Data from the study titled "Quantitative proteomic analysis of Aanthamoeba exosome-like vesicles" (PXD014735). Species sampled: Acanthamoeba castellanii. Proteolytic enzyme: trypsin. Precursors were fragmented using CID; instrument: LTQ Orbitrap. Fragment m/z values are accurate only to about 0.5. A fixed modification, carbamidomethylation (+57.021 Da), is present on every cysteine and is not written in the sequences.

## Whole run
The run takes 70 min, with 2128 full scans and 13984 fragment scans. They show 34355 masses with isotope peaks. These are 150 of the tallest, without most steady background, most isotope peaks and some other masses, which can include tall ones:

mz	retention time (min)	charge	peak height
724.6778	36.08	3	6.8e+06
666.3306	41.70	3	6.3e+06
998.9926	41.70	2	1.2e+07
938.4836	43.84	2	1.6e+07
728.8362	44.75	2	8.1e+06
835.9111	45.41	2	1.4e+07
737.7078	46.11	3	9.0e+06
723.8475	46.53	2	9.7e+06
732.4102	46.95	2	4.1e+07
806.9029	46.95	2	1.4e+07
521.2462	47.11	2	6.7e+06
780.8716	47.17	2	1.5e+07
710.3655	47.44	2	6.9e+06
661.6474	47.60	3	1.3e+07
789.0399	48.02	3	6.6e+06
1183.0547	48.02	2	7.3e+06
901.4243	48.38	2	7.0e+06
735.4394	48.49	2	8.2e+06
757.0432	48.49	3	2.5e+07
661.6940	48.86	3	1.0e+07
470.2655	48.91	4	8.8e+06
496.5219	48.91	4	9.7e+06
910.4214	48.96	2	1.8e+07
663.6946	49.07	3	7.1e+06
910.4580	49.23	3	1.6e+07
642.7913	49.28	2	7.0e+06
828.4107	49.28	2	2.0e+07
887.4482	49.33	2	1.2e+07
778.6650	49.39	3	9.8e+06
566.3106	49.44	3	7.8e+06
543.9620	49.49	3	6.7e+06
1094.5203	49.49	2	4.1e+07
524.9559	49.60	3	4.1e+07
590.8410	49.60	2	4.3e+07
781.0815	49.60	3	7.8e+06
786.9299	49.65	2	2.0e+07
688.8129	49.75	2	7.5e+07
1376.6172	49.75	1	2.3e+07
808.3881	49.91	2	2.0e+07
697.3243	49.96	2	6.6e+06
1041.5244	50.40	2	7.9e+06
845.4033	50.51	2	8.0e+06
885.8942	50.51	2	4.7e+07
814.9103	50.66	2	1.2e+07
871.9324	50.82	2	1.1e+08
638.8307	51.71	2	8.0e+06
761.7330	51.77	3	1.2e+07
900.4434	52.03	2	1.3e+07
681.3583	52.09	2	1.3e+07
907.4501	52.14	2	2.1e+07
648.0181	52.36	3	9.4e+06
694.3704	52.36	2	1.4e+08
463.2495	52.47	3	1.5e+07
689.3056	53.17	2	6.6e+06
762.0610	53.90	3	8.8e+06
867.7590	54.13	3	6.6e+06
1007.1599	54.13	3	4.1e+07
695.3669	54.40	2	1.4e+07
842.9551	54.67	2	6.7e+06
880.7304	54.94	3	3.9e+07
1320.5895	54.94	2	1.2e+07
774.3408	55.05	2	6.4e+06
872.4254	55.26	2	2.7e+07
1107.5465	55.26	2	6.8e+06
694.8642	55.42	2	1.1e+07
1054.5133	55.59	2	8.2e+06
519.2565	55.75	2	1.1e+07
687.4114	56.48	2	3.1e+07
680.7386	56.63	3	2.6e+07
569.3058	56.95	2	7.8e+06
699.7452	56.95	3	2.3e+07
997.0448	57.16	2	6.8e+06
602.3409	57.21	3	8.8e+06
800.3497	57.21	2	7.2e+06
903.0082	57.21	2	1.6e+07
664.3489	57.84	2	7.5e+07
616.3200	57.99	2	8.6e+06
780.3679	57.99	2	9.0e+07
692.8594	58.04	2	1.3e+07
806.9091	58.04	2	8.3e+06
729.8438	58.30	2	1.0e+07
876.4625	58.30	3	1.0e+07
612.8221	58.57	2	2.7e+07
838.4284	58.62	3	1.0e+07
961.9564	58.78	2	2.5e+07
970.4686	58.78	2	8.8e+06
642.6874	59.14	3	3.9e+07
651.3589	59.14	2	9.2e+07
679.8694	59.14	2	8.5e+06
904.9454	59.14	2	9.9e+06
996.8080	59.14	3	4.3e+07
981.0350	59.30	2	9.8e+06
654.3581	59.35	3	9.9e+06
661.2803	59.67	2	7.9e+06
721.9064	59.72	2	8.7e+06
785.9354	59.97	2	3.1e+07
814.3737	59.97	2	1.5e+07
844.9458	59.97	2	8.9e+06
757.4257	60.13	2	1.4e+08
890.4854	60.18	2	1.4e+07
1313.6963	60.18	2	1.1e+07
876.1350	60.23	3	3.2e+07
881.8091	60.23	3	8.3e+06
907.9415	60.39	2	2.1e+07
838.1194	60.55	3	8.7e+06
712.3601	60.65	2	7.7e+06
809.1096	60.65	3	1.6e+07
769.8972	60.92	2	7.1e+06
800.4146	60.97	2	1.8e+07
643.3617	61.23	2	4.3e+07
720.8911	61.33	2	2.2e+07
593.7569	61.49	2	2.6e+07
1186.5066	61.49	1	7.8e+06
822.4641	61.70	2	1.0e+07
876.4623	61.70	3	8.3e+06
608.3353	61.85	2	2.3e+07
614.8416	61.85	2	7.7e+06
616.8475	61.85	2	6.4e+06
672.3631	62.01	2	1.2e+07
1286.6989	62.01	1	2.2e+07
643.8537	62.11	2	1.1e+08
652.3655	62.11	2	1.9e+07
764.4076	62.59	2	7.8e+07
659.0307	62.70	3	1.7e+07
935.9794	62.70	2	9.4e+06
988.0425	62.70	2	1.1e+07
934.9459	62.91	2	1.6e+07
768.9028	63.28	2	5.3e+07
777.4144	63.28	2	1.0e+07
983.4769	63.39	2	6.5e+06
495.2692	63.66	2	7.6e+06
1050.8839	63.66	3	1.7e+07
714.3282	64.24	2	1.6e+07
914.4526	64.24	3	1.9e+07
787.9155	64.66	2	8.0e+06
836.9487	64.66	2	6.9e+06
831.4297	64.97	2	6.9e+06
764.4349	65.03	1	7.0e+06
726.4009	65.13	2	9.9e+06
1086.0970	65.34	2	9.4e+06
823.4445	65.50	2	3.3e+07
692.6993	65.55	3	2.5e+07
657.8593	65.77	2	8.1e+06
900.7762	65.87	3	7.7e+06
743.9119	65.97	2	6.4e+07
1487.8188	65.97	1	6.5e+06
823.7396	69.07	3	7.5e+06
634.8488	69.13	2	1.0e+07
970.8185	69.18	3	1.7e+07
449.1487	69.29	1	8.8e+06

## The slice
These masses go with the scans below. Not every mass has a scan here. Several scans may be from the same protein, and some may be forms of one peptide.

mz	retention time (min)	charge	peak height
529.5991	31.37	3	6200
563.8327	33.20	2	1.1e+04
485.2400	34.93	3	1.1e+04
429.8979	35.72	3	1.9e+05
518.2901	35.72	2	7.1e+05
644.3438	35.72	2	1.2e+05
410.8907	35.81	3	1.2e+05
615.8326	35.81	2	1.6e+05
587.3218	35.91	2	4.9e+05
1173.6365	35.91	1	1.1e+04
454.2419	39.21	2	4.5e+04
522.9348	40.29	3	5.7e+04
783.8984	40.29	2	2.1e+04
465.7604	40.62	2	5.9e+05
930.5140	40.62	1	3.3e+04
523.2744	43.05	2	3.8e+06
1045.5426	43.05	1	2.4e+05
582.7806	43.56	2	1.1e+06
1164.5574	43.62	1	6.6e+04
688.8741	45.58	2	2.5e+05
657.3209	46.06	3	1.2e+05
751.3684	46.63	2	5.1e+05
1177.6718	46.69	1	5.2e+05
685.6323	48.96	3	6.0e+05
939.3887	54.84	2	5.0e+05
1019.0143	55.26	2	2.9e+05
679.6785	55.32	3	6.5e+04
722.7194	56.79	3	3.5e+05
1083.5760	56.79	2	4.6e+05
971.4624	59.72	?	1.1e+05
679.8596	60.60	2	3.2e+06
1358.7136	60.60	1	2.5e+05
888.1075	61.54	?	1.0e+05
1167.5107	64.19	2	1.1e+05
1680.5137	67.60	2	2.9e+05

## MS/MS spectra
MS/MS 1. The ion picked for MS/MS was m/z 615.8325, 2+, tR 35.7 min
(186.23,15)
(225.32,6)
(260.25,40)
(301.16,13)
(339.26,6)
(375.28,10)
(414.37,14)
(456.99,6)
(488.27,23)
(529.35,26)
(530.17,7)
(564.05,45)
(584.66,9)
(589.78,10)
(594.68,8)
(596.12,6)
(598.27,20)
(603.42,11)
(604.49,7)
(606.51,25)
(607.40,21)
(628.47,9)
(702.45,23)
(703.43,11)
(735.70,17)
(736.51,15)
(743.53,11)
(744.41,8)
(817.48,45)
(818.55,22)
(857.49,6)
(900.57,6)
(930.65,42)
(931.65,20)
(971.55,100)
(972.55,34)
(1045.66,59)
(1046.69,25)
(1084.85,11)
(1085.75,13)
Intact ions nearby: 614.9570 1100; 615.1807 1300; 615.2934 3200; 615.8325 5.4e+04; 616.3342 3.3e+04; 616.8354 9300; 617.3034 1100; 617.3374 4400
Match: GKDIDVDIDIK
Assignment confidence: 0.99
Not ruled out: none found
Ion assignments:
260.25	y2
375.28	y3
488.27	y4
603.42	y5
702.45	y6
817.48	y7
930.65	y8
1045.66	y9
186.23	b2
301.16	b3
414.37	b4
529.35	b5
628.47	b6
743.53	b7
971.55	b9
456.99	y8-18^2+
530.17	b5 13C
703.43	y6 13C
818.55	y7 13C
931.65	y8 13C
972.55	b9 13C
1046.69	y9 13C

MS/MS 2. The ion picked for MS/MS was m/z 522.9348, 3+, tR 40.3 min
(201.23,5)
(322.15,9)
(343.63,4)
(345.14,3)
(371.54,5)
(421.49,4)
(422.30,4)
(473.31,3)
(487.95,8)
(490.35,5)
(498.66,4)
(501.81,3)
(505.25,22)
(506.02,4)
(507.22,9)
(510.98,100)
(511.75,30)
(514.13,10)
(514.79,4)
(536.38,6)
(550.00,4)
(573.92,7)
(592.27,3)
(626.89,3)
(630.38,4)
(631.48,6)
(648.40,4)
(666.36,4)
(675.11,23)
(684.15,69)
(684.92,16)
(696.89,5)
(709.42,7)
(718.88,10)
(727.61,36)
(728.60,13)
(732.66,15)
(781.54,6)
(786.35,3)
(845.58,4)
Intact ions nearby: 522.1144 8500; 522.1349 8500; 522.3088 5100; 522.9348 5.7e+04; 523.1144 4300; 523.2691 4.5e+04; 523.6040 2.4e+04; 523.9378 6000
Match: LSAIHYTGSTDVFR
Assignment confidence: 0.99
Not ruled out: none found
Ion assignments:
322.15	y2
421.49	y3
536.38	y4
781.54	y7
648.40	y11^2+
684.15	y12^2+
727.61	y13^2+
201.23	b2
786.35	b7
573.92	b11^2+
696.89	b13^2+
675.11	y12-18^2+
507.22	b10-18^2+

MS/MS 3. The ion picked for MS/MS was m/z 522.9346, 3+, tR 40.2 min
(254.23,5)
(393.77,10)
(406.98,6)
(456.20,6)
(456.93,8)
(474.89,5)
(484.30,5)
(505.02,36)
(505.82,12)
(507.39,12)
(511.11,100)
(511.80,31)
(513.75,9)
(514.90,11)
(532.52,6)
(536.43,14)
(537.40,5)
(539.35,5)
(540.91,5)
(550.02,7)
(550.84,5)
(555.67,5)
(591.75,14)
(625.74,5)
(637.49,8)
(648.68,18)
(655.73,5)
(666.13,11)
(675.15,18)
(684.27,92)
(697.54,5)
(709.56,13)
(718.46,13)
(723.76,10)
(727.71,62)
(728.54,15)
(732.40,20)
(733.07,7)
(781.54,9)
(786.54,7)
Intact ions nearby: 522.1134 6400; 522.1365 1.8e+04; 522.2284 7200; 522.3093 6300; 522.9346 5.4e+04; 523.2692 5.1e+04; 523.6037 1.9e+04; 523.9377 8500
Same precursor as scan 2 and at about the same time. The peaks in common include scan 2's b7, y4, y7, y11^2+, y12^2+ and y13^2+.
Match: LSAIHYTGSTDVFR
Assignment confidence: 0.99
Not ruled out: none found
Ion assignments:
536.43	y4
637.49	y5
781.54	y7
591.75	y10^2+
648.68	y11^2+
684.27	y12^2+
727.71	y13^2+
786.54	b7
393.77	b7^2+
675.15	y12-18^2+
718.46	y13-18^2+
254.23	b3-18
507.39	b10-18^2+
537.40	y4 13C

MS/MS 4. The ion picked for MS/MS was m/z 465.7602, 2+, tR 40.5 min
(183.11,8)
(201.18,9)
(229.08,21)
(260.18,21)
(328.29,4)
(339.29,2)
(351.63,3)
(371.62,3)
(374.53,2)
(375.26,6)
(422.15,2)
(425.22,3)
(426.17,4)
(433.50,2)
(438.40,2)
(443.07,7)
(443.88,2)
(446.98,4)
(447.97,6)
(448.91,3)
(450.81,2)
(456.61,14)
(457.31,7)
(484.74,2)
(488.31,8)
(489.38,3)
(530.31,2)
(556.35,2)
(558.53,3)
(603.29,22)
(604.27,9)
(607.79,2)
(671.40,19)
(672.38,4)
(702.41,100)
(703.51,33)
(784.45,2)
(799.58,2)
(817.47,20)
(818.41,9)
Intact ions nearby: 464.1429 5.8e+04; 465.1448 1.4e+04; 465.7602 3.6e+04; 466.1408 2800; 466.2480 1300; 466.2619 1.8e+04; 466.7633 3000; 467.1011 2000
Against scan 1, the neutral mass is about 300.14 Da lighter. Shared peaks include that scan's y2, y3, y4, y5, y6 and y7. Moved by the same mass: that scan's b5 to 229.08 (b2 here), b6 to 328.29 (b3 here), b9 to 671.40 (b6 here).
Match: IDVDIDIK
Assignment confidence: 0.99
Not ruled out: none found
Ion assignments:
260.18	y2
375.26	y3
488.31	y4
603.29	y5
702.41	y6
351.63	y6^2+
817.47	y7
229.08	b2
328.29	b3
556.35	b5
671.40	b6
784.45	b7
425.22	b4-18
426.17	b4-17
201.18	a2
456.61	prec-18^2+
489.38	y4 13C
604.27	y5 13C
672.38	b6 13C
703.51	y6 13C
818.41	y7 13C

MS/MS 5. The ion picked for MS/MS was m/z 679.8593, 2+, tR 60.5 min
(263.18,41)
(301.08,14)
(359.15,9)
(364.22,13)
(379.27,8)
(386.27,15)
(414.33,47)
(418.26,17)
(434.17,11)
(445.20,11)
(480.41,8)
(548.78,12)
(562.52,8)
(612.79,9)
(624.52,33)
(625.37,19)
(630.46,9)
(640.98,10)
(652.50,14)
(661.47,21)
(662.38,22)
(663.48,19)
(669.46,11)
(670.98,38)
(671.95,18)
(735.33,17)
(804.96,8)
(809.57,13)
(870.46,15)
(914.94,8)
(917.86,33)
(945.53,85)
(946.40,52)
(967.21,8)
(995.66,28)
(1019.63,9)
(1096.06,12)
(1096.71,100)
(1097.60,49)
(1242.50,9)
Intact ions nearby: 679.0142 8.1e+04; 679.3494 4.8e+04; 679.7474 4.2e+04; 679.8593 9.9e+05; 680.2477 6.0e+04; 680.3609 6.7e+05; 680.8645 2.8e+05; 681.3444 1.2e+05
Match: TAQIPIGQWTPF
Assignment confidence: 0.99
Not ruled out: none found
Ion assignments:
263.18	y2
364.22	y3
735.33	y6
945.53	y8
301.08	b3
414.33	b4
624.52	b6
809.57	b8
995.66	b9
1096.71	b10
661.47	y5-17
386.27	a4
670.98	prec-18^2+
946.40	y8 13C
1097.60	b10 13C

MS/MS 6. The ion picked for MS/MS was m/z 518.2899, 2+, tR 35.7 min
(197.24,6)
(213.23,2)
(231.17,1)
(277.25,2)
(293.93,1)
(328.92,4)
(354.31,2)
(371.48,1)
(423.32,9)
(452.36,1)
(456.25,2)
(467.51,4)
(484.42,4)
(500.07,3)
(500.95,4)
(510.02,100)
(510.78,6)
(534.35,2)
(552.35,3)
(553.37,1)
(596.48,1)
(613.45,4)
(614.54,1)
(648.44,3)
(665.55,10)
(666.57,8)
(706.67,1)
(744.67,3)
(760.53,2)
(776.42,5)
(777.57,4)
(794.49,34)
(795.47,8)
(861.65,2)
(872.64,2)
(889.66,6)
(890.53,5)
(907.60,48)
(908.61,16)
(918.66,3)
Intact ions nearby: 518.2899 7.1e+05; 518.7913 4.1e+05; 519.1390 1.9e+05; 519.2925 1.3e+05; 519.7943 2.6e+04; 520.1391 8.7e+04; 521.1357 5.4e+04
Match: KLEIEFEK
Assignment confidence: 0.99
Not ruled out: none found
Ion assignments:
423.32	y3
552.35	y4
665.55	y5
794.49	y6
907.60	y7
484.42	b4
613.45	b5
760.53	b6
534.35	y4-18
648.44	y5-17
776.42	y6-18
354.31	b3-17
467.51	b4-17
614.54	b5 13C
795.47	y6 13C
908.61	y7 13C

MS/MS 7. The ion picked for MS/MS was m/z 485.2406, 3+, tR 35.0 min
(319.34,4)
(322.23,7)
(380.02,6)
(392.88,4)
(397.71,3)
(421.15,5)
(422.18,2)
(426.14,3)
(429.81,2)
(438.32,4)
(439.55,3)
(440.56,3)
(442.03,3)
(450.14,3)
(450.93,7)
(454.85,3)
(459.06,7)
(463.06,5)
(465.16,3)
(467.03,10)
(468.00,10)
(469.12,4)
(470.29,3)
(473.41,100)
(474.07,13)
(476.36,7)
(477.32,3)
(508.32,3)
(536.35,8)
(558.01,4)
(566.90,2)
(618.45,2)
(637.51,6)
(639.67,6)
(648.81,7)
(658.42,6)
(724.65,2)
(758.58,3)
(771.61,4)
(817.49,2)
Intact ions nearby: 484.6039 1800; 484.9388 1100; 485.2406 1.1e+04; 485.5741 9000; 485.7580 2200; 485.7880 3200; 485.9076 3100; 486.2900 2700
Match: SAIHYTGSTDVFR
Assignment confidence: 0.99
Not ruled out: none found
Ion assignments:
322.23	y2
536.35	y4
637.51	y5
817.49	b8

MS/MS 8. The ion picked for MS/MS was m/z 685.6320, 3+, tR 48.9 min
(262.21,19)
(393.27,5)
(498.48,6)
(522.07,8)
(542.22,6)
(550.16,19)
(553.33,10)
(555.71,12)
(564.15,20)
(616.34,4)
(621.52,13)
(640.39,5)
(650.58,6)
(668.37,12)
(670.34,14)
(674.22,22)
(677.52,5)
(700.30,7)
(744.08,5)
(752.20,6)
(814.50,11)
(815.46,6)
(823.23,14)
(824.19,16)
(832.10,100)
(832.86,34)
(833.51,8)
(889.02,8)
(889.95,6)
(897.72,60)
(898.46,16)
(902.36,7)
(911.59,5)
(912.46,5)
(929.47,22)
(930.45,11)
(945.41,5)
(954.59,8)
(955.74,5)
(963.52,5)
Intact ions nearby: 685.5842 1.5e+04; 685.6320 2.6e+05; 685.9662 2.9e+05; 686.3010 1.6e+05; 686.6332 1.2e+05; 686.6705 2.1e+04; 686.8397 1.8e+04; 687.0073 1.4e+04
Match: FNMPGHQSGGIDNFYHSF
Assignment confidence: 0.99
Not ruled out: none found
Ion assignments:
553.33	y4
700.30	y5
814.50	y6
929.47	y7
522.07	y8^2+
550.16	y9^2+
832.10	y15^2+
897.72	y16^2+
954.59	y17^2+
262.21	b2
393.27	b3
564.15	b11^2+
621.52	b12^2+
752.20	b14^2+
833.51	b15^2+
677.52	y12-18^2+
815.46	y6 13C
930.45	y7 13C

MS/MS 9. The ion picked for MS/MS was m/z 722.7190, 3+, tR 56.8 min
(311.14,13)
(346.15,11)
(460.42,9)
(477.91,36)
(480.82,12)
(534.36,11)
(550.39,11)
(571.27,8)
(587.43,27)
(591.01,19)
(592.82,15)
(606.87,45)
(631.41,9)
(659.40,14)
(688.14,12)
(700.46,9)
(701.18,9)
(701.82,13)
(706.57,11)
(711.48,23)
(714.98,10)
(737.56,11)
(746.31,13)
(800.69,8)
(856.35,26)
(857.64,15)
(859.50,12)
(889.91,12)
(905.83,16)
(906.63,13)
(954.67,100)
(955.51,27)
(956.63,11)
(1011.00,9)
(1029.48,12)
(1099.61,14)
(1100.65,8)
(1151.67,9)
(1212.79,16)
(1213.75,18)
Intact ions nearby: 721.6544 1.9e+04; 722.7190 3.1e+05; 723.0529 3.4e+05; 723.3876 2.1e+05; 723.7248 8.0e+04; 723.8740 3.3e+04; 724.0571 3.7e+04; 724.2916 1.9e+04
Match: EAGVPDGVINFIPGDPQLVTK
Assignment confidence: 0.90
Not ruled out: none found
Ion assignments:
460.42	y4
800.69	y7
857.64	y8
954.67	y9
477.91	y9^2+
534.36	y10^2+
905.83	y17^2+
1099.61	b11
550.39	b11^2+
1212.79	b12
606.87	b12^2+
1011.00	b20^2+ or y20-17^2+
955.51	y9 13C
1100.65	b11 13C

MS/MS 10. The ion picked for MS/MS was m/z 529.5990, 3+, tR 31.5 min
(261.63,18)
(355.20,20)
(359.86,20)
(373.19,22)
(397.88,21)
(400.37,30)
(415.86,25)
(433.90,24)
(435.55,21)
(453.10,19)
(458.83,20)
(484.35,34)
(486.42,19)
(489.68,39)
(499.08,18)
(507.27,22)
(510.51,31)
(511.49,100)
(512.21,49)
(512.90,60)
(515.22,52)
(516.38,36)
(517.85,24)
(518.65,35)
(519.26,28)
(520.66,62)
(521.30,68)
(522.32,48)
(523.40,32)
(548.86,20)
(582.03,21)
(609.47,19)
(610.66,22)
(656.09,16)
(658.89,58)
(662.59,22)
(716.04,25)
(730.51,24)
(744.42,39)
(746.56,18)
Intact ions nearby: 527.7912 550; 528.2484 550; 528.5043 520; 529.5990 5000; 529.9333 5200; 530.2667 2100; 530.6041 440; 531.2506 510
Match: VGDPTHNAWSPIHR
Assignment confidence: 0.85
Not ruled out: other (0.15)
Ion assignments:
261.63	y4^2+
609.47	y5
433.90	y7^2+
716.04	y12^2+
744.42	y13^2+
489.68	b9^2+
582.03	b11^2+

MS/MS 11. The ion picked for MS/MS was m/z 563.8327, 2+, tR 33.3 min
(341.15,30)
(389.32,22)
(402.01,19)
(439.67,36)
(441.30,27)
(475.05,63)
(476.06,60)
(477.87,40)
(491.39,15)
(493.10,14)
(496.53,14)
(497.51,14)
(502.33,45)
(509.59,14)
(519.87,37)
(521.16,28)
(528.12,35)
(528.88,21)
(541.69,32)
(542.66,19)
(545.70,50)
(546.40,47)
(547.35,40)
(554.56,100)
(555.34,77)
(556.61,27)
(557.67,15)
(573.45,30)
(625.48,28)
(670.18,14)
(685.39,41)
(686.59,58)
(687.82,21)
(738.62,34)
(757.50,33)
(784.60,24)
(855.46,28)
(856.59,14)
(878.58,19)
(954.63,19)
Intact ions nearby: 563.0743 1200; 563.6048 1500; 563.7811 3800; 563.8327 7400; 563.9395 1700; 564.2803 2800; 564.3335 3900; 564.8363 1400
Match: GAQIAIAIQNK
Assignment confidence: 0.75
Not ruled out: other (0.25)
Ion assignments:
389.32	y3
502.33	y4
573.45	y5
686.59	y6
757.50	y7
441.30	b5
625.48	b7
738.62	b8

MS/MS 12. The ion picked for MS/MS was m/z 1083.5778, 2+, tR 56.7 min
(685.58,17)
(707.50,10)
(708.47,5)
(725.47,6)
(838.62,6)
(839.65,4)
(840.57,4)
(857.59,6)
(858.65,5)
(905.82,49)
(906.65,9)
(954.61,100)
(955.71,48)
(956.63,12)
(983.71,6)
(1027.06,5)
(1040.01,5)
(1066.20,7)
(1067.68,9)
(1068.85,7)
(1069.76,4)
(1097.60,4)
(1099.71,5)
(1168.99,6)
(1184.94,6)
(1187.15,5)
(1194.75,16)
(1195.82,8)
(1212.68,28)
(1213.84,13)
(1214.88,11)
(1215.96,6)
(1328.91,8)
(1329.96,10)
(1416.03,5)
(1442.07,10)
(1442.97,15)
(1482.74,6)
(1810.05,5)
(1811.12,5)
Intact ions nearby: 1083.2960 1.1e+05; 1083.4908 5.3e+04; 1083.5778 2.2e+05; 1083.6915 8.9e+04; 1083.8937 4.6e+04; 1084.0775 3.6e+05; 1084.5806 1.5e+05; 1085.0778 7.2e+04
The same neutral mass as scan 9, in a different charge state and at about the same time. The peaks in common include that scan's b11, b12, y8, y9 and y17^2+.
Match: EAGVPDGVINFIPGDPQLVTK
Assignment confidence: 0.90
Not ruled out: none found
Ion assignments:
685.58	y6
857.59	y8
954.61	y9
1067.68	y10
1328.91	y12
1442.07	y13
1810.05	y17
905.82	y17^2+
983.71	y19^2+
725.47	b8
838.62	b9
1099.71	b11
1212.68	b12
707.50	b8-18
1194.75	b12-18
955.71	y9 13C
1068.85	y10 13C
1213.84	b12 13C
1811.12	y17 13C

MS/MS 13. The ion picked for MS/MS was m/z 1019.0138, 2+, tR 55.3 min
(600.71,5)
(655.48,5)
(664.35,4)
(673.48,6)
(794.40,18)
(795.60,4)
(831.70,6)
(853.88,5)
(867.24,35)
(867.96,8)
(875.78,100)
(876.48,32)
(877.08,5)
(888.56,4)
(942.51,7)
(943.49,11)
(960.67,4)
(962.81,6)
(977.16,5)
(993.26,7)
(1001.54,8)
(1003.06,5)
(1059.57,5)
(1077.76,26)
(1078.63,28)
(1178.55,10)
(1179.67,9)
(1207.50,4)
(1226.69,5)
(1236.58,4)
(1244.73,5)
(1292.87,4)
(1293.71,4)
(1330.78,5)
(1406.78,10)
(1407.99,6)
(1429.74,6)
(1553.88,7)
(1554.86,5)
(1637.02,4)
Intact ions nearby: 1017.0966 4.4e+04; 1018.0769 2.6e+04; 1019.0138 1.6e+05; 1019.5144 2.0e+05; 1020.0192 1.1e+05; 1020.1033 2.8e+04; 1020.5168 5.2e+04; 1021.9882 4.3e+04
Match: TWPVFNNTPSVTTGNVFR
Assignment confidence: 0.90
Not ruled out: none found
Ion assignments:
794.40	y7
1077.76	y10
1178.55	y11
1292.87	y12
1406.78	y13
1553.88	y14
875.78	y16^2+
960.67	b8
876.48	y8-17
1059.57	y10-18
942.51	b8-18
943.49	b8-17
1226.69	b11-17
1179.67	y11 13C
1293.71	y12 13C
1554.86	y14 13C

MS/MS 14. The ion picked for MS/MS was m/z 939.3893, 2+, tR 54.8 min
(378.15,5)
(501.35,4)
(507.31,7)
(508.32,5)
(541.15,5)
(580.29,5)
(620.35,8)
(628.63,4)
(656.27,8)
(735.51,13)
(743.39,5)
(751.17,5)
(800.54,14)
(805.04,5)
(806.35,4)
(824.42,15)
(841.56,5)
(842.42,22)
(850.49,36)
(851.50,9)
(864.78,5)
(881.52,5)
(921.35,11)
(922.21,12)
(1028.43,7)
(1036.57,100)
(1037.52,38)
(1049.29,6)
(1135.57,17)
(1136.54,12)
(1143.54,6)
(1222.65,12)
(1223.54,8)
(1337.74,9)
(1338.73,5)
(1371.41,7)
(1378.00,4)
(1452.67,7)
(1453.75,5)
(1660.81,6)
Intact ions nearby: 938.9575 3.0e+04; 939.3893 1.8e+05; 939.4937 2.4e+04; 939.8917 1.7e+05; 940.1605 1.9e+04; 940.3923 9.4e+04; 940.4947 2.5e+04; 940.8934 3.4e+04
Match: YDFDDSVWDDISDSAK
Assignment confidence: 0.99
Not ruled out: none found
Ion assignments:
507.31	y5
620.35	y6
735.51	y7
850.49	y8
1036.57	y9
1135.57	y10
1222.65	y11
1337.74	y12
1452.67	y13
800.54	y14^2+
541.15	b4
656.27	b5
743.39	b6
842.42	b7
1028.43	b8
1143.54	b9
1660.81	b14
824.42	b7-18
851.50	y8 13C
1037.52	y9 13C
1136.54	y10 13C
1223.54	y11 13C
1338.73	y12 13C
1453.75	y13 13C

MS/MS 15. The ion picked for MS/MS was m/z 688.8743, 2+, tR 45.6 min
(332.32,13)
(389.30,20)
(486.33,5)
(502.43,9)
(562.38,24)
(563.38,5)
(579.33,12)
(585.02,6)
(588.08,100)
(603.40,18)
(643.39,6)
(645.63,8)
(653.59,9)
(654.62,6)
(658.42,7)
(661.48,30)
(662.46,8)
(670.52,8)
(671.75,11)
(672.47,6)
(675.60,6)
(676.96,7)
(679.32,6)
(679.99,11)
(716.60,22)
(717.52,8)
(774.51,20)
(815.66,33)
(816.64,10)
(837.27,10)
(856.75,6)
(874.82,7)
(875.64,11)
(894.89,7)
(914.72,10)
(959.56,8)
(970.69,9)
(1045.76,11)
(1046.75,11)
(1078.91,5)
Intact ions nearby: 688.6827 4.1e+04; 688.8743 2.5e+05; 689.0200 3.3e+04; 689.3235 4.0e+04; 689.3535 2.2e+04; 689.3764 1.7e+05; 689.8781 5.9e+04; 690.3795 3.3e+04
Match: SDPYVVLTIGGQK
Assignment confidence: 0.99
Not ruled out: none found
Ion assignments:
332.32	y3
389.30	y4
502.43	y5
603.40	y6
716.60	y7
815.66	y8
914.72	y9
588.08	y11^2+
645.63	y12^2+
562.38	b5
661.48	b6
774.51	b7
875.64	b8
1045.76	b10
643.39	b6-18
970.69	b9-18
679.99	prec-18^2+
563.38	b5 13C
662.46	b6 13C
717.52	y7 13C
816.64	y8 13C

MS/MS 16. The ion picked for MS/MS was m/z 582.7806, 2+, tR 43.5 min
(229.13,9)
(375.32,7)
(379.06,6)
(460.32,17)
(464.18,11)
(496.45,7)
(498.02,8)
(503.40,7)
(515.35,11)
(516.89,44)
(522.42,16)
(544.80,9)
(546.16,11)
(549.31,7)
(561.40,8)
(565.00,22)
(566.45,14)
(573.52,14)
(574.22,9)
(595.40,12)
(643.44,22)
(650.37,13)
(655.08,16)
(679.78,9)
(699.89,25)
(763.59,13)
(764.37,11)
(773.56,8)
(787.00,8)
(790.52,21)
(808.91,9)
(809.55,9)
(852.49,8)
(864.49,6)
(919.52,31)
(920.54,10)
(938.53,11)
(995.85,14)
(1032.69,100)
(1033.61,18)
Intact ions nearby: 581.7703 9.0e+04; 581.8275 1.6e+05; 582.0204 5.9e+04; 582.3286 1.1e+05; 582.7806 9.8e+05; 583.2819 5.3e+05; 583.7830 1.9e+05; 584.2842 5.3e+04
Match: QSGEIQFEIN
Assignment confidence: 0.99
Not ruled out: none found
Ion assignments:
375.32	y3
522.42	y4
650.37	y5
763.59	y6
515.35	b5
643.44	b6
790.52	b7
919.52	b8
1032.69	b9
773.56	b7-17
574.22	prec-18^2+
920.54	b8 13C
1033.61	b9 13C

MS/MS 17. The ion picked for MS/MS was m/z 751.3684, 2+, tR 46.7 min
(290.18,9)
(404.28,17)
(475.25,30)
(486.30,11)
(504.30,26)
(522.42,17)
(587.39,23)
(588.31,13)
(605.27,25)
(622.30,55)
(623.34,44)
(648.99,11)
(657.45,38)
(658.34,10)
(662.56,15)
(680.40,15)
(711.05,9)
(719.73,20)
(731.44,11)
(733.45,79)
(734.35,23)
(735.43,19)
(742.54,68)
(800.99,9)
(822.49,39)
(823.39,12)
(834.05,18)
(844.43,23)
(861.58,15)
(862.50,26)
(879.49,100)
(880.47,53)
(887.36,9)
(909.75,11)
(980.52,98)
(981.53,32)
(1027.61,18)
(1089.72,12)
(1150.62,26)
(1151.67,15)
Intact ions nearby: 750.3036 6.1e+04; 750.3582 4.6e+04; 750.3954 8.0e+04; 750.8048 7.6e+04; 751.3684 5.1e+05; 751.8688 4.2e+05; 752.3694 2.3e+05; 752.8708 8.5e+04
Match: STYGLTGSIFANDR
Assignment confidence: 0.99
Not ruled out: none found
Ion assignments:
290.18	y2
404.28	y3
475.25	y4
622.30	y5
735.43	y6
822.49	y7
879.49	y8
980.52	y9
1150.62	y11
657.45	y12^2+
522.42	b5
680.40	b7
1027.61	b10
504.30	b5-18
605.27	y5-17 or b6-18
862.50	b9-18 or y8-17
742.54	prec-18^2+
823.39	y7 13C
981.53	y9 13C
1151.67	y11 13C

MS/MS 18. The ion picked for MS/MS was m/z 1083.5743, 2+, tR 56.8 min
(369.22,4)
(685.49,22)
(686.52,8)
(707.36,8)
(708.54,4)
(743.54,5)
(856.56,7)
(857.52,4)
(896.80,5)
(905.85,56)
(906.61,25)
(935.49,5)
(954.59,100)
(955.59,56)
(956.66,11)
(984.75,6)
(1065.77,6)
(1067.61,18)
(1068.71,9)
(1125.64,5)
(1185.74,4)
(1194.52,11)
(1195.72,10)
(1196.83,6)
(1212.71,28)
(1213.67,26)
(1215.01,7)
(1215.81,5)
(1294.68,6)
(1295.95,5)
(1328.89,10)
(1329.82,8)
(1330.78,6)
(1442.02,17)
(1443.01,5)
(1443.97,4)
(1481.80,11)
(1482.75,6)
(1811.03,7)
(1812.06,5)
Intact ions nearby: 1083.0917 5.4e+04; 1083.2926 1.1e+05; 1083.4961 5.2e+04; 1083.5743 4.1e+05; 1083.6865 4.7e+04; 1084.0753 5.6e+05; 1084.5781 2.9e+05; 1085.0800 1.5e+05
The same neutral mass as scan 9, at another charge and at about the same time. Recurring here: that scan's b12, y9 and y17^2+.
Match: EAGVPDGVINFIPGDPQLVTK
Assignment confidence: 0.90
Not ruled out: none found
Ion assignments:
685.49	y6
954.59	y9
1067.61	y10
1328.89	y12
1442.02	y13
905.85	y17^2+
1212.71	b12
1481.80	b15
707.36	b8-18
935.49	b10-17
686.52	y6 13C
708.54	b8-18 13C
955.59	y9 13C
1068.71	y10 13C
1213.67	b12 13C
1329.82	y12 13C
1443.01	y13 13C
1482.75	b15 13C

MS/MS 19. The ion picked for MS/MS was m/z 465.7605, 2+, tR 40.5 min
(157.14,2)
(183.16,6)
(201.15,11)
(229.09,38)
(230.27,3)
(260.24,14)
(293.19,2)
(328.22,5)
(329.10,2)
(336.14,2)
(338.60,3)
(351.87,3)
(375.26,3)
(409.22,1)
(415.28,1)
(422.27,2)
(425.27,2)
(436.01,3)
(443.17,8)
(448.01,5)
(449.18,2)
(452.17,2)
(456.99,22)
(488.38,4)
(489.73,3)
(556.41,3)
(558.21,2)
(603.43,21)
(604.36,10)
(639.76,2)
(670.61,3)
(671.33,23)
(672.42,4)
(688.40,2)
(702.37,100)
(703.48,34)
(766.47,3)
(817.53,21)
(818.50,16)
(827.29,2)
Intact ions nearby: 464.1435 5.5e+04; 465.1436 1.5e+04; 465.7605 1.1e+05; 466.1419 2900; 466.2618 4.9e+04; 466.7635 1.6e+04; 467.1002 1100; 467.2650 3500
Same precursor as scan 4 and at about the same time. The peaks in common include that scan's b6, y2, y3, y4, y5, y6, y6^2+ and y7.
Match: IDVDIDIK
Assignment confidence: 0.99
Not ruled out: none found
Ion assignments:
260.24	y2
375.26	y3
488.38	y4
603.43	y5
702.37	y6
351.87	y6^2+
817.53	y7
229.09	b2
328.22	b3
443.17	b4
556.41	b5
671.33	b6
425.27	b4-18
766.47	b7-18
201.15	a2
456.99	prec-18^2+
604.36	y5 13C
672.42	b6 13C
703.48	y6 13C

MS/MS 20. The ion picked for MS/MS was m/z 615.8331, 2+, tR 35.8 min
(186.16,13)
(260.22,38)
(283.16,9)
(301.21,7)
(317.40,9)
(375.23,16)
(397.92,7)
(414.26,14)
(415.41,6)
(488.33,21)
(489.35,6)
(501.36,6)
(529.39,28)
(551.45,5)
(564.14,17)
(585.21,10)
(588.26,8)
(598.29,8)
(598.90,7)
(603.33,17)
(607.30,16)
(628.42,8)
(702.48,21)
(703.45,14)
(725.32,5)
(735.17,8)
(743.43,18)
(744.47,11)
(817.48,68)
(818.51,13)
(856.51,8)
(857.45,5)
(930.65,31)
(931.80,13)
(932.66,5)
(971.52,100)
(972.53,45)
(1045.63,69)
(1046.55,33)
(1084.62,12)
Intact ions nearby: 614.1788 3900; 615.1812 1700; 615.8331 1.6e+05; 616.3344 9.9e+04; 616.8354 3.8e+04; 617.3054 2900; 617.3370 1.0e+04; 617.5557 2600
The same precursor as scan 1 and at about the same time. The peaks in common include scan 1's y2, y3, y4, y5, y6, y7, y8 and y9.
Match: GKDIDVDIDIK
Assignment confidence: 0.99
Not ruled out: none found
Ion assignments:
260.22	y2
375.23	y3
488.33	y4
603.33	y5
702.48	y6
817.48	y7
930.65	y8
1045.63	y9
186.16	b2
301.21	b3
414.26	b4
529.39	b5
628.42	b6
743.43	b7
856.51	b8
971.52	b9
1084.62	b10
283.16	b3-18
725.32	b7-18
501.36	a5
489.35	y4 13C
744.47	b7 13C
818.51	y7 13C
857.45	b8 13C
931.80	y8 13C
972.53	b9 13C
1046.55	y9 13C

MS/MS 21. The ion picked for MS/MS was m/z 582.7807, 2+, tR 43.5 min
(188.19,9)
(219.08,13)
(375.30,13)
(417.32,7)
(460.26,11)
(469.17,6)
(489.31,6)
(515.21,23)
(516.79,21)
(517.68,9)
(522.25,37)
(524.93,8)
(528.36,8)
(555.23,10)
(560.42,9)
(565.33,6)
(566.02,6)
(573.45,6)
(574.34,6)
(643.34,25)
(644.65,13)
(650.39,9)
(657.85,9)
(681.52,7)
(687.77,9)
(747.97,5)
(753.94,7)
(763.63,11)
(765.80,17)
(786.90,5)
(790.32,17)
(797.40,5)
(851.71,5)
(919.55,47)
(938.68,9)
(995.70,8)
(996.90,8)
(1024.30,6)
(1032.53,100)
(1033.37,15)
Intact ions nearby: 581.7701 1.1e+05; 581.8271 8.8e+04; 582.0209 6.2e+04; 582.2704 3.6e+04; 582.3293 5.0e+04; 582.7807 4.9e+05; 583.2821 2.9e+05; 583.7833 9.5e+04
The same precursor as scan 16 and at about the same time. The peaks in common include that scan's b6, b7, b8, b9, y3, y4, y5 and y6.
Match: QSGEIQFEIN
Assignment confidence: 0.99
Not ruled out: none found
Ion assignments:
375.30	y3
522.25	y4
650.39	y5
763.63	y6
515.21	b5
643.34	b6
790.32	b7
919.55	b8
1032.53	b9
188.19	a2
1033.37	b9 13C

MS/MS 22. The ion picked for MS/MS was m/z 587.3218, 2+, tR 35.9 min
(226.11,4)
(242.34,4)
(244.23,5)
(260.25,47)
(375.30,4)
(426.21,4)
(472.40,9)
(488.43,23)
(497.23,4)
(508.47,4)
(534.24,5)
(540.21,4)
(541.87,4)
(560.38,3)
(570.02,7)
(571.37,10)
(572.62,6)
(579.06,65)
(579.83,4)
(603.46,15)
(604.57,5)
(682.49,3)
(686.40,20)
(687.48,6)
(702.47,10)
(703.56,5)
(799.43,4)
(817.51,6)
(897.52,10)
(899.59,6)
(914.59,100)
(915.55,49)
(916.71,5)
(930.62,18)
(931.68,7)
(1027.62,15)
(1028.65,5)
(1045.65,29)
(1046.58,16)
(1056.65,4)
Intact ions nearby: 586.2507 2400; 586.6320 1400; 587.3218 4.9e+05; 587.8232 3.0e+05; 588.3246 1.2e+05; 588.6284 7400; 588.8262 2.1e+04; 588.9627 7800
Against scan 1, the neutral mass is about 57.02 Da lighter. Recurring here: scan 1's y2, y3, y4, y5, y6, y7, y8 and y9. Shifted by that mass: scan 1's b3 to 244.23 (b2 here), b5 to 472.40 (b4 here), b6 to 571.37 (b5 here), b7 to 686.40 (b6 here), b9 to 914.59 (b8 here).
Match: KDIDVDIDIK
Assignment confidence: 0.99
Not ruled out: none found
Ion assignments:
260.25	y2
375.30	y3
488.43	y4
603.46	y5
702.47	y6
817.51	y7
930.62	y8
1045.65	y9
244.23	b2
472.40	b4
571.37	b5
686.40	b6
914.59	b8
1027.62	b9
242.34	y2-18
226.11	b2-18
897.52	b8-17
604.57	y5 13C
687.48	b6 13C
703.56	y6 13C
915.55	b8 13C
931.68	y8 13C
1046.58	y9 13C

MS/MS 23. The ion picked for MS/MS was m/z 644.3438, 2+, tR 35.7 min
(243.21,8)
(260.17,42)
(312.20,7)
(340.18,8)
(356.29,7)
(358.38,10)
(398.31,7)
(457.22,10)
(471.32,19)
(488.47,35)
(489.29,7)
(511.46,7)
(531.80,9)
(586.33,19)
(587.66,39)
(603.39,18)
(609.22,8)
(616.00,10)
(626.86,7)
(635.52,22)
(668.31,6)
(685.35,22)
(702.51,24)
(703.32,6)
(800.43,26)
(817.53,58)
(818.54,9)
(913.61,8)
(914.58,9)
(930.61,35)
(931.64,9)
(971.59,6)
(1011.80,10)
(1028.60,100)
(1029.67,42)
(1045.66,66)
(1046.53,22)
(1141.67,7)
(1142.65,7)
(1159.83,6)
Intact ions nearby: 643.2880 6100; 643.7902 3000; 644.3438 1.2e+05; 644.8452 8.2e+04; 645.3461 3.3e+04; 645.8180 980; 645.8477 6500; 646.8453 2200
Compared with scan 20, this peptide measures about 57.02 Da heavier. Recurring here: that scan's y2, y4, y5, y6, y7, y8 and y9. Shifted by that mass: scan 20's b4 to 471.32 (b5 here), b5 to 586.33 (b6 here), b6 to 685.35 (b7 here), b7 to 800.43 (b8 here), b9 to 1028.60 (b10 here).
Match: GGKDIDVDIDIK
Assignment confidence: 0.99
Not ruled out: none found
Ion assignments:
260.17	y2
488.47	y4
603.39	y5
702.51	y6
817.53	y7
930.61	y8
1045.66	y9
587.66	y10^2+
616.00	y11^2+
471.32	b5
586.33	b6
685.35	b7
800.43	b8
1028.60	b10
1141.67	b11
340.18	b4-18
668.31	b7-17
358.38	b4 or y3-17
913.61	b9 or y8-17
635.52	prec-18^2+
489.29	y4 13C
703.32	y6 13C
818.54	y7 13C
931.64	y8 13C
1029.67	b10 13C
1046.53	y9 13C

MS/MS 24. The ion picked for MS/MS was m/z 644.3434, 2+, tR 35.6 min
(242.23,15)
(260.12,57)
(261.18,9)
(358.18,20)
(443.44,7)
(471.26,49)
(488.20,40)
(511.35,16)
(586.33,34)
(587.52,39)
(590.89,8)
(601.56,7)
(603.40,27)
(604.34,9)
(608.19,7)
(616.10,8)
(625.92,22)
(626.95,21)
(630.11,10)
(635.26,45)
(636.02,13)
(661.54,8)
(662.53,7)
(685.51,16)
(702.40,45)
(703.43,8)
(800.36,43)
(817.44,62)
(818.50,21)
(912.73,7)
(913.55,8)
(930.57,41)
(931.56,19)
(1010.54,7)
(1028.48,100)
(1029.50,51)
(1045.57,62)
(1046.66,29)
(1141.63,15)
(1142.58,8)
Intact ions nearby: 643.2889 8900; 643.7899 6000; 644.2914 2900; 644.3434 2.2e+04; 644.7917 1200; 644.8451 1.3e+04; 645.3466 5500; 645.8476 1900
Same precursor as scan 23 and at about the same time. Shared peaks include scan 23's y4, y5, y6, y7, y8, y9, y10^2+ and y11^2+.
Match: GGKDIDVDIDIK
Assignment confidence: 0.99
Not ruled out: none found
Ion assignments:
260.12	y2
488.20	y4
603.40	y5
702.40	y6
817.44	y7
930.57	y8
1045.57	y9
587.52	y10^2+
616.10	y11^2+
358.18	b4
471.26	b5
586.33	b6
685.51	b7
800.36	b8
913.55	b9
1028.48	b10
1141.63	b11
242.23	y2-18
1010.54	b10-18
443.44	a5
635.26	prec-18^2+
604.34	y5 13C
703.43	y6 13C
818.50	y7 13C
931.56	y8 13C
1029.50	b10 13C
1046.66	y9 13C
1142.58	b11 13C

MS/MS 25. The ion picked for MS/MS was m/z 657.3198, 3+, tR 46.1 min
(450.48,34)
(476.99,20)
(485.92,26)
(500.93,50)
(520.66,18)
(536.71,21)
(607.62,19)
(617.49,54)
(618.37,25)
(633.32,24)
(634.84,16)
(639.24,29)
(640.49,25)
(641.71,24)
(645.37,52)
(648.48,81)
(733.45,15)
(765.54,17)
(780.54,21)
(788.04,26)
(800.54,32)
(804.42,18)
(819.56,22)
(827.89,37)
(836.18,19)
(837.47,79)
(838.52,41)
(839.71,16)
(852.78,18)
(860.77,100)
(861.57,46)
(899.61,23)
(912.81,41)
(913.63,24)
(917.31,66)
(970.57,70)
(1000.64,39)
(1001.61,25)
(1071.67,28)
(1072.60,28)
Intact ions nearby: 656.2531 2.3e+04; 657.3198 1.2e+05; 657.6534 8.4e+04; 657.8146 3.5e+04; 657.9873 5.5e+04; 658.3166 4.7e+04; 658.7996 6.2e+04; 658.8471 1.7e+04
Match: HIGTFEDVAYGYGYLHK
Assignment confidence: 0.99
Not ruled out: none found
Ion assignments:
617.49	y5
780.54	y6
837.47	y7
1000.64	y8
500.93	y8^2+
1071.67	y9
536.71	y9^2+
860.77	y15^2+
917.31	y16^2+
800.54	b7
899.61	b8
450.48	b8^2+
970.57	b9
485.92	b9^2+
912.81	b16^2+
819.56	y7-18
476.99	b9-18^2+
618.37	y5 13C
838.52	y7 13C
1001.61	y8 13C

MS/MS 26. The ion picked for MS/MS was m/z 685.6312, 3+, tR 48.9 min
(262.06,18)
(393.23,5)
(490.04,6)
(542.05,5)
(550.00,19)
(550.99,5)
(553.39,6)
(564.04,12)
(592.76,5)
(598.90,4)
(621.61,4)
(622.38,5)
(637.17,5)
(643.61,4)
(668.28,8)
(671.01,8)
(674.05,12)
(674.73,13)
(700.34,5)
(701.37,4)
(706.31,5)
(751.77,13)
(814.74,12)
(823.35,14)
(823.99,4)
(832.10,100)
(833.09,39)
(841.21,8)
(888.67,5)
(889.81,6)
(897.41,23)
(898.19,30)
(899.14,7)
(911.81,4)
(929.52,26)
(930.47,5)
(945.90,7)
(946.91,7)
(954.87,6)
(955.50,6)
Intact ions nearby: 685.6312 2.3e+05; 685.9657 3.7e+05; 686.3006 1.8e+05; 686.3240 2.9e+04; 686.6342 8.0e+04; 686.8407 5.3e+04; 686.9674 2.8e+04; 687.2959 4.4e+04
Same precursor as scan 8 and at about the same time. Recurring here: that scan's b3, b11^2+, b14^2+, y4, y5, y7, y15^2+ and y16^2+.
Match: FNMPGHQSGGIDNFYHSF
Assignment confidence: 0.99
Not ruled out: none found
Ion assignments:
553.39	y4
700.34	y5
929.52	y7
622.38	y11^2+
832.10	y15^2+
897.41	y16^2+
262.06	b2
393.23	b3
564.04	b11^2+
751.77	b14^2+
823.35	y15-17^2+ or y15-18^2+
930.47	y7 13C

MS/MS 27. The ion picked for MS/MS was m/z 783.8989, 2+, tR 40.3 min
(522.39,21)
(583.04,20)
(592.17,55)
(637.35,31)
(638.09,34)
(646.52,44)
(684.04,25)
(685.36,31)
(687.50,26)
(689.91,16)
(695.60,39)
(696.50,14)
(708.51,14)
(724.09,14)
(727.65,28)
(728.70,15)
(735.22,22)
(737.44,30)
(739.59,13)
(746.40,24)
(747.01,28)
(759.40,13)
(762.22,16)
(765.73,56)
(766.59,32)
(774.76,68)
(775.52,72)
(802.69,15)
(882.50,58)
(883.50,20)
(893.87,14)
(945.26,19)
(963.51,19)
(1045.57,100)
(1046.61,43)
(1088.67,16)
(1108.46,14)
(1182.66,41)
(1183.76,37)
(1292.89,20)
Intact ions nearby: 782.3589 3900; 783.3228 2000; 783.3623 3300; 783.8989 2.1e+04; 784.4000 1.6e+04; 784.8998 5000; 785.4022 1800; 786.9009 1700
The same neutral mass as scan 3, at another charge and at about the same time. The peaks in common include scan 3's y5, y10^2+, y12^2+ and y13^2+.
Match: LSAIHYTGSTDVFR
Assignment confidence: 0.99
Not ruled out: none found
Ion assignments:
637.35	y5
882.50	y8
1045.57	y9
1182.66	y10
592.17	y10^2+
684.04	y12^2+
727.65	y13^2+
522.39	b5
685.36	b6
774.76	prec-18^2+
883.50	y8 13C
1046.61	y9 13C
1183.76	y10 13C

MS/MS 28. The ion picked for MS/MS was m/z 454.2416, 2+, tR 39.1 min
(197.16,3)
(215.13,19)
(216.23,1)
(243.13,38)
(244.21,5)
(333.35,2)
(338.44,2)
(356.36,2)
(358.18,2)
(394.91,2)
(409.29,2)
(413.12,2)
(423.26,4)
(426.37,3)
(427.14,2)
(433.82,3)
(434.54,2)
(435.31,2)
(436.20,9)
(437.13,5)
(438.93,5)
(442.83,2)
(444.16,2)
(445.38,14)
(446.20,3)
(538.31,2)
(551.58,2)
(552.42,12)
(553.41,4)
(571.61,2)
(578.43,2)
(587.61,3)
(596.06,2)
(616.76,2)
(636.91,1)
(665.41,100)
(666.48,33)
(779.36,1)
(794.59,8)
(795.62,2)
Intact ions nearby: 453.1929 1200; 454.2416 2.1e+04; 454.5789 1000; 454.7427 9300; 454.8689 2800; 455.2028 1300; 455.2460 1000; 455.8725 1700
Against scan 6, this peptide measures about 128.10 Da lighter. Shared peaks include that scan's y3, y4, y5 and y6. Shifted by that mass: scan 6's b4 to 356.36 (b3 here).
Match: LEIEFEK
Assignment confidence: 0.55
Not ruled out: other (0.45)
Ion assignments:
423.26	y3
552.42	y4
665.41	y5
794.59	y6
243.13	b2
356.36	b3
215.13	a2
445.38	prec-18^2+
553.41	y4 13C
666.48	y5 13C
795.62	y6 13C

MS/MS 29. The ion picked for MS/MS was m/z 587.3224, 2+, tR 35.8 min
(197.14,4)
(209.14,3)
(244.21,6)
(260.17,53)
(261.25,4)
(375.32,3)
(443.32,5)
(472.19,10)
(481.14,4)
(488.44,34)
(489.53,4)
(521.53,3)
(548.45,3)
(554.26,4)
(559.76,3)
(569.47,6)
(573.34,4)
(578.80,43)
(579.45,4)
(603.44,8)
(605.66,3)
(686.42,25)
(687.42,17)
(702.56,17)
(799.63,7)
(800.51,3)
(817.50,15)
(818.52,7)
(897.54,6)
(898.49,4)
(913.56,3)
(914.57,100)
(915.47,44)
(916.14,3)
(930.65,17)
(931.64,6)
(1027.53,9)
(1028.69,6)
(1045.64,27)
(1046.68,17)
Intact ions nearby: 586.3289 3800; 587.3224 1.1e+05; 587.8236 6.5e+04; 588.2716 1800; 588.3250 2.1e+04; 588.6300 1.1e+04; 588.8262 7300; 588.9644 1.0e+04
Same precursor as scan 22 and at about the same time. The peaks in common include that scan's y2, y3, y4, y5, y6, y7, y8 and y9.
Match: KDIDVDIDIK
Assignment confidence: 0.99
Not ruled out: none found
Ion assignments:
260.17	y2
375.32	y3
488.44	y4
603.44	y5
702.56	y6
817.50	y7
930.65	y8
1045.64	y9
244.21	b2
472.19	b4
686.42	b6
914.57	b8
1027.53	b9
913.56	y8-17
897.54	b8-17
578.80	prec-18^2+
489.53	y4 13C
818.52	y7 13C
898.49	b8-17 13C
915.47	b8 13C
931.64	y8 13C
1046.68	y9 13C

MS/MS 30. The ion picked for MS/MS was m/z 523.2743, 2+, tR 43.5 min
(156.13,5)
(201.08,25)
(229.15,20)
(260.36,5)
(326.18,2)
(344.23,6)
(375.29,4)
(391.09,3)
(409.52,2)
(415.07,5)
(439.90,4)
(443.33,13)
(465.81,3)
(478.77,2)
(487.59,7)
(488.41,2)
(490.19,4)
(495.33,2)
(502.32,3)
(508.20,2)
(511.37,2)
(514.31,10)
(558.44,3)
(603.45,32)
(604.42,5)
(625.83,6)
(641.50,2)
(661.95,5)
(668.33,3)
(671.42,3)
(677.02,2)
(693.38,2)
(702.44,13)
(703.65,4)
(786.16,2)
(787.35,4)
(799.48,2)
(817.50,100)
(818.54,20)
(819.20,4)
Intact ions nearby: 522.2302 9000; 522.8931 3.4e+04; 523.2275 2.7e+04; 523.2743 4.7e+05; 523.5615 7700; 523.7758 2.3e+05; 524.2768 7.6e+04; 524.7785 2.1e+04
Compared with scan 19, the neutral mass is about 115.03 Da heavier. Shared peaks include that scan's y2, y3, y5, y6 and y7. Moved by the same mass: scan 19's b2 to 344.23 (b3 here), b3 to 443.33 (b4 here), b4 to 558.44 (b5 here), b5 to 671.42 (b6 here).
Match: DIDVDIDIK
Assignment confidence: 0.99
Not ruled out: none found
Ion assignments:
260.36	y2
375.29	y3
603.45	y5
702.44	y6
817.50	y7
465.81	y8^2+
229.15	b2
344.23	b3
443.33	b4
558.44	b5
671.42	b6
799.48	y7-18
326.18	b3-18
201.08	a2
514.31	prec-18^2+
604.42	y5 13C
818.54	y7 13C

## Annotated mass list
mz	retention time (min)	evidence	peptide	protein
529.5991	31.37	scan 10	VGDPTHNAWSPIHR	Purple acid phosphatase (L8HFR9)
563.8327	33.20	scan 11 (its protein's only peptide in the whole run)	GAQIAIAIQNK (uncertain)	Serine hydroxymethyltransferase (L8HDT1), if the peptide is right (rests on one peptide)
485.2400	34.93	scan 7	SAIHYTGSTDVFR	Multifunctional fusion protein (L8GT08)
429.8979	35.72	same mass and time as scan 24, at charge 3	GGKDIDVDIDIK	Uncharacterized protein (L8HHM4)
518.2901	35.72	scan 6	KLEIEFEK	Uncharacterized protein (L8HHM4)
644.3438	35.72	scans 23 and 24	GGKDIDVDIDIK	Uncharacterized protein (L8HHM4)
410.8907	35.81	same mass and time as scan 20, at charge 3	GKDIDVDIDIK	Uncharacterized protein (L8HHM4)
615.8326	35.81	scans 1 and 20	GKDIDVDIDIK	Uncharacterized protein (L8HHM4)
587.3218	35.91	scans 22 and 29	KDIDVDIDIK	Uncharacterized protein (L8HHM4)
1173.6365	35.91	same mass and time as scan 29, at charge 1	KDIDVDIDIK	Uncharacterized protein (L8HHM4)
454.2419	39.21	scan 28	LEIEFEK (uncertain)	Uncharacterized protein (L8HHM4), if the peptide is right
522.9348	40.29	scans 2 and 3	LSAIHYTGSTDVFR	Multifunctional fusion protein (L8GT08)
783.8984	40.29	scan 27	LSAIHYTGSTDVFR	Multifunctional fusion protein (L8GT08)
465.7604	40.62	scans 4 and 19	IDVDIDIK	Uncharacterized protein (L8HHM4)
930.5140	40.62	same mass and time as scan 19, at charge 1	IDVDIDIK	Uncharacterized protein (L8HHM4)
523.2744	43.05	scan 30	DIDVDIDIK	Uncharacterized protein (L8HHM4)
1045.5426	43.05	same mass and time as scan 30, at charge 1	DIDVDIDIK	Uncharacterized protein (L8HHM4)
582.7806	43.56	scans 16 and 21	QSGEIQFEIN	C2 domain containing protein (L8HED5)
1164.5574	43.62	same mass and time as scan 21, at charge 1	QSGEIQFEIN	C2 domain containing protein (L8HED5)
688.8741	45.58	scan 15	SDPYVVLTIGGQK	C2 domain containing protein (L8HED5)
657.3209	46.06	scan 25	HIGTFEDVAYGYGYLHK	Purple acid phosphatase (L8HFR9)
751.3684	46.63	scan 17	STYGLTGSIFANDR	Multifunctional fusion protein (L8GT08)
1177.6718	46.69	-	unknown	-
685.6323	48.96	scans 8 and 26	FNMPGHQSGGIDNFYHSF	Purple acid phosphatase (L8HFR9)
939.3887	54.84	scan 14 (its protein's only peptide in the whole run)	YDFDDSVWDDISDSAK	Myosin-light-chain kinase (L8GML0) (rests on one peptide)
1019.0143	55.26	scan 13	TWPVFNNTPSVTTGNVFR	Purple acid phosphatase (L8HFR9)
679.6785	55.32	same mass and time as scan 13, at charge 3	TWPVFNNTPSVTTGNVFR	Purple acid phosphatase (L8HFR9)
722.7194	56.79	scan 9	EAGVPDGVINFIPGDPQLVTK	Multifunctional fusion protein (L8GT08)
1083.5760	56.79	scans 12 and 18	EAGVPDGVINFIPGDPQLVTK	Multifunctional fusion protein (L8GT08)
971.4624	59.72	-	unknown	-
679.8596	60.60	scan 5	TAQIPIGQWTPF	C2 domain containing protein (L8HED5)
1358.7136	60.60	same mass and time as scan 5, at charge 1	TAQIPIGQWTPF	C2 domain containing protein (L8HED5)
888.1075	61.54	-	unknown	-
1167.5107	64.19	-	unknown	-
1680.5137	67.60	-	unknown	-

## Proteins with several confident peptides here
- Scans 1, 4, 6, 19, 20, 22, 23, 24, 29 and 30: 6 peptides of Uncharacterized protein (ACA1_376780, L8HHM4). These scans cover residues 61-80 of its 91 residues. Scan 28 may belong here too.
- Scans 2, 3, 7, 9, 12, 17, 18 and 27: 4 peptides of Multifunctional fusion protein (ACA1_224360, L8GT08). These scans cover residues 249-269, 277-290 and 477-490 of its 570 residues.
- Scans 5, 15, 16 and 21: 3 peptides of C2 domain containing protein (ACA1_071990, L8HED5). These scans cover residues 26-38, 92-103 and 112-121 of its 123 residues.
- Scans 8, 10, 13, 25 and 26: 4 peptides of Purple acid phosphatase (ACA1_068700, L8HFR9). These scans cover residues 197-210, 312-329, 422-439 and 471-487 of its 516 residues.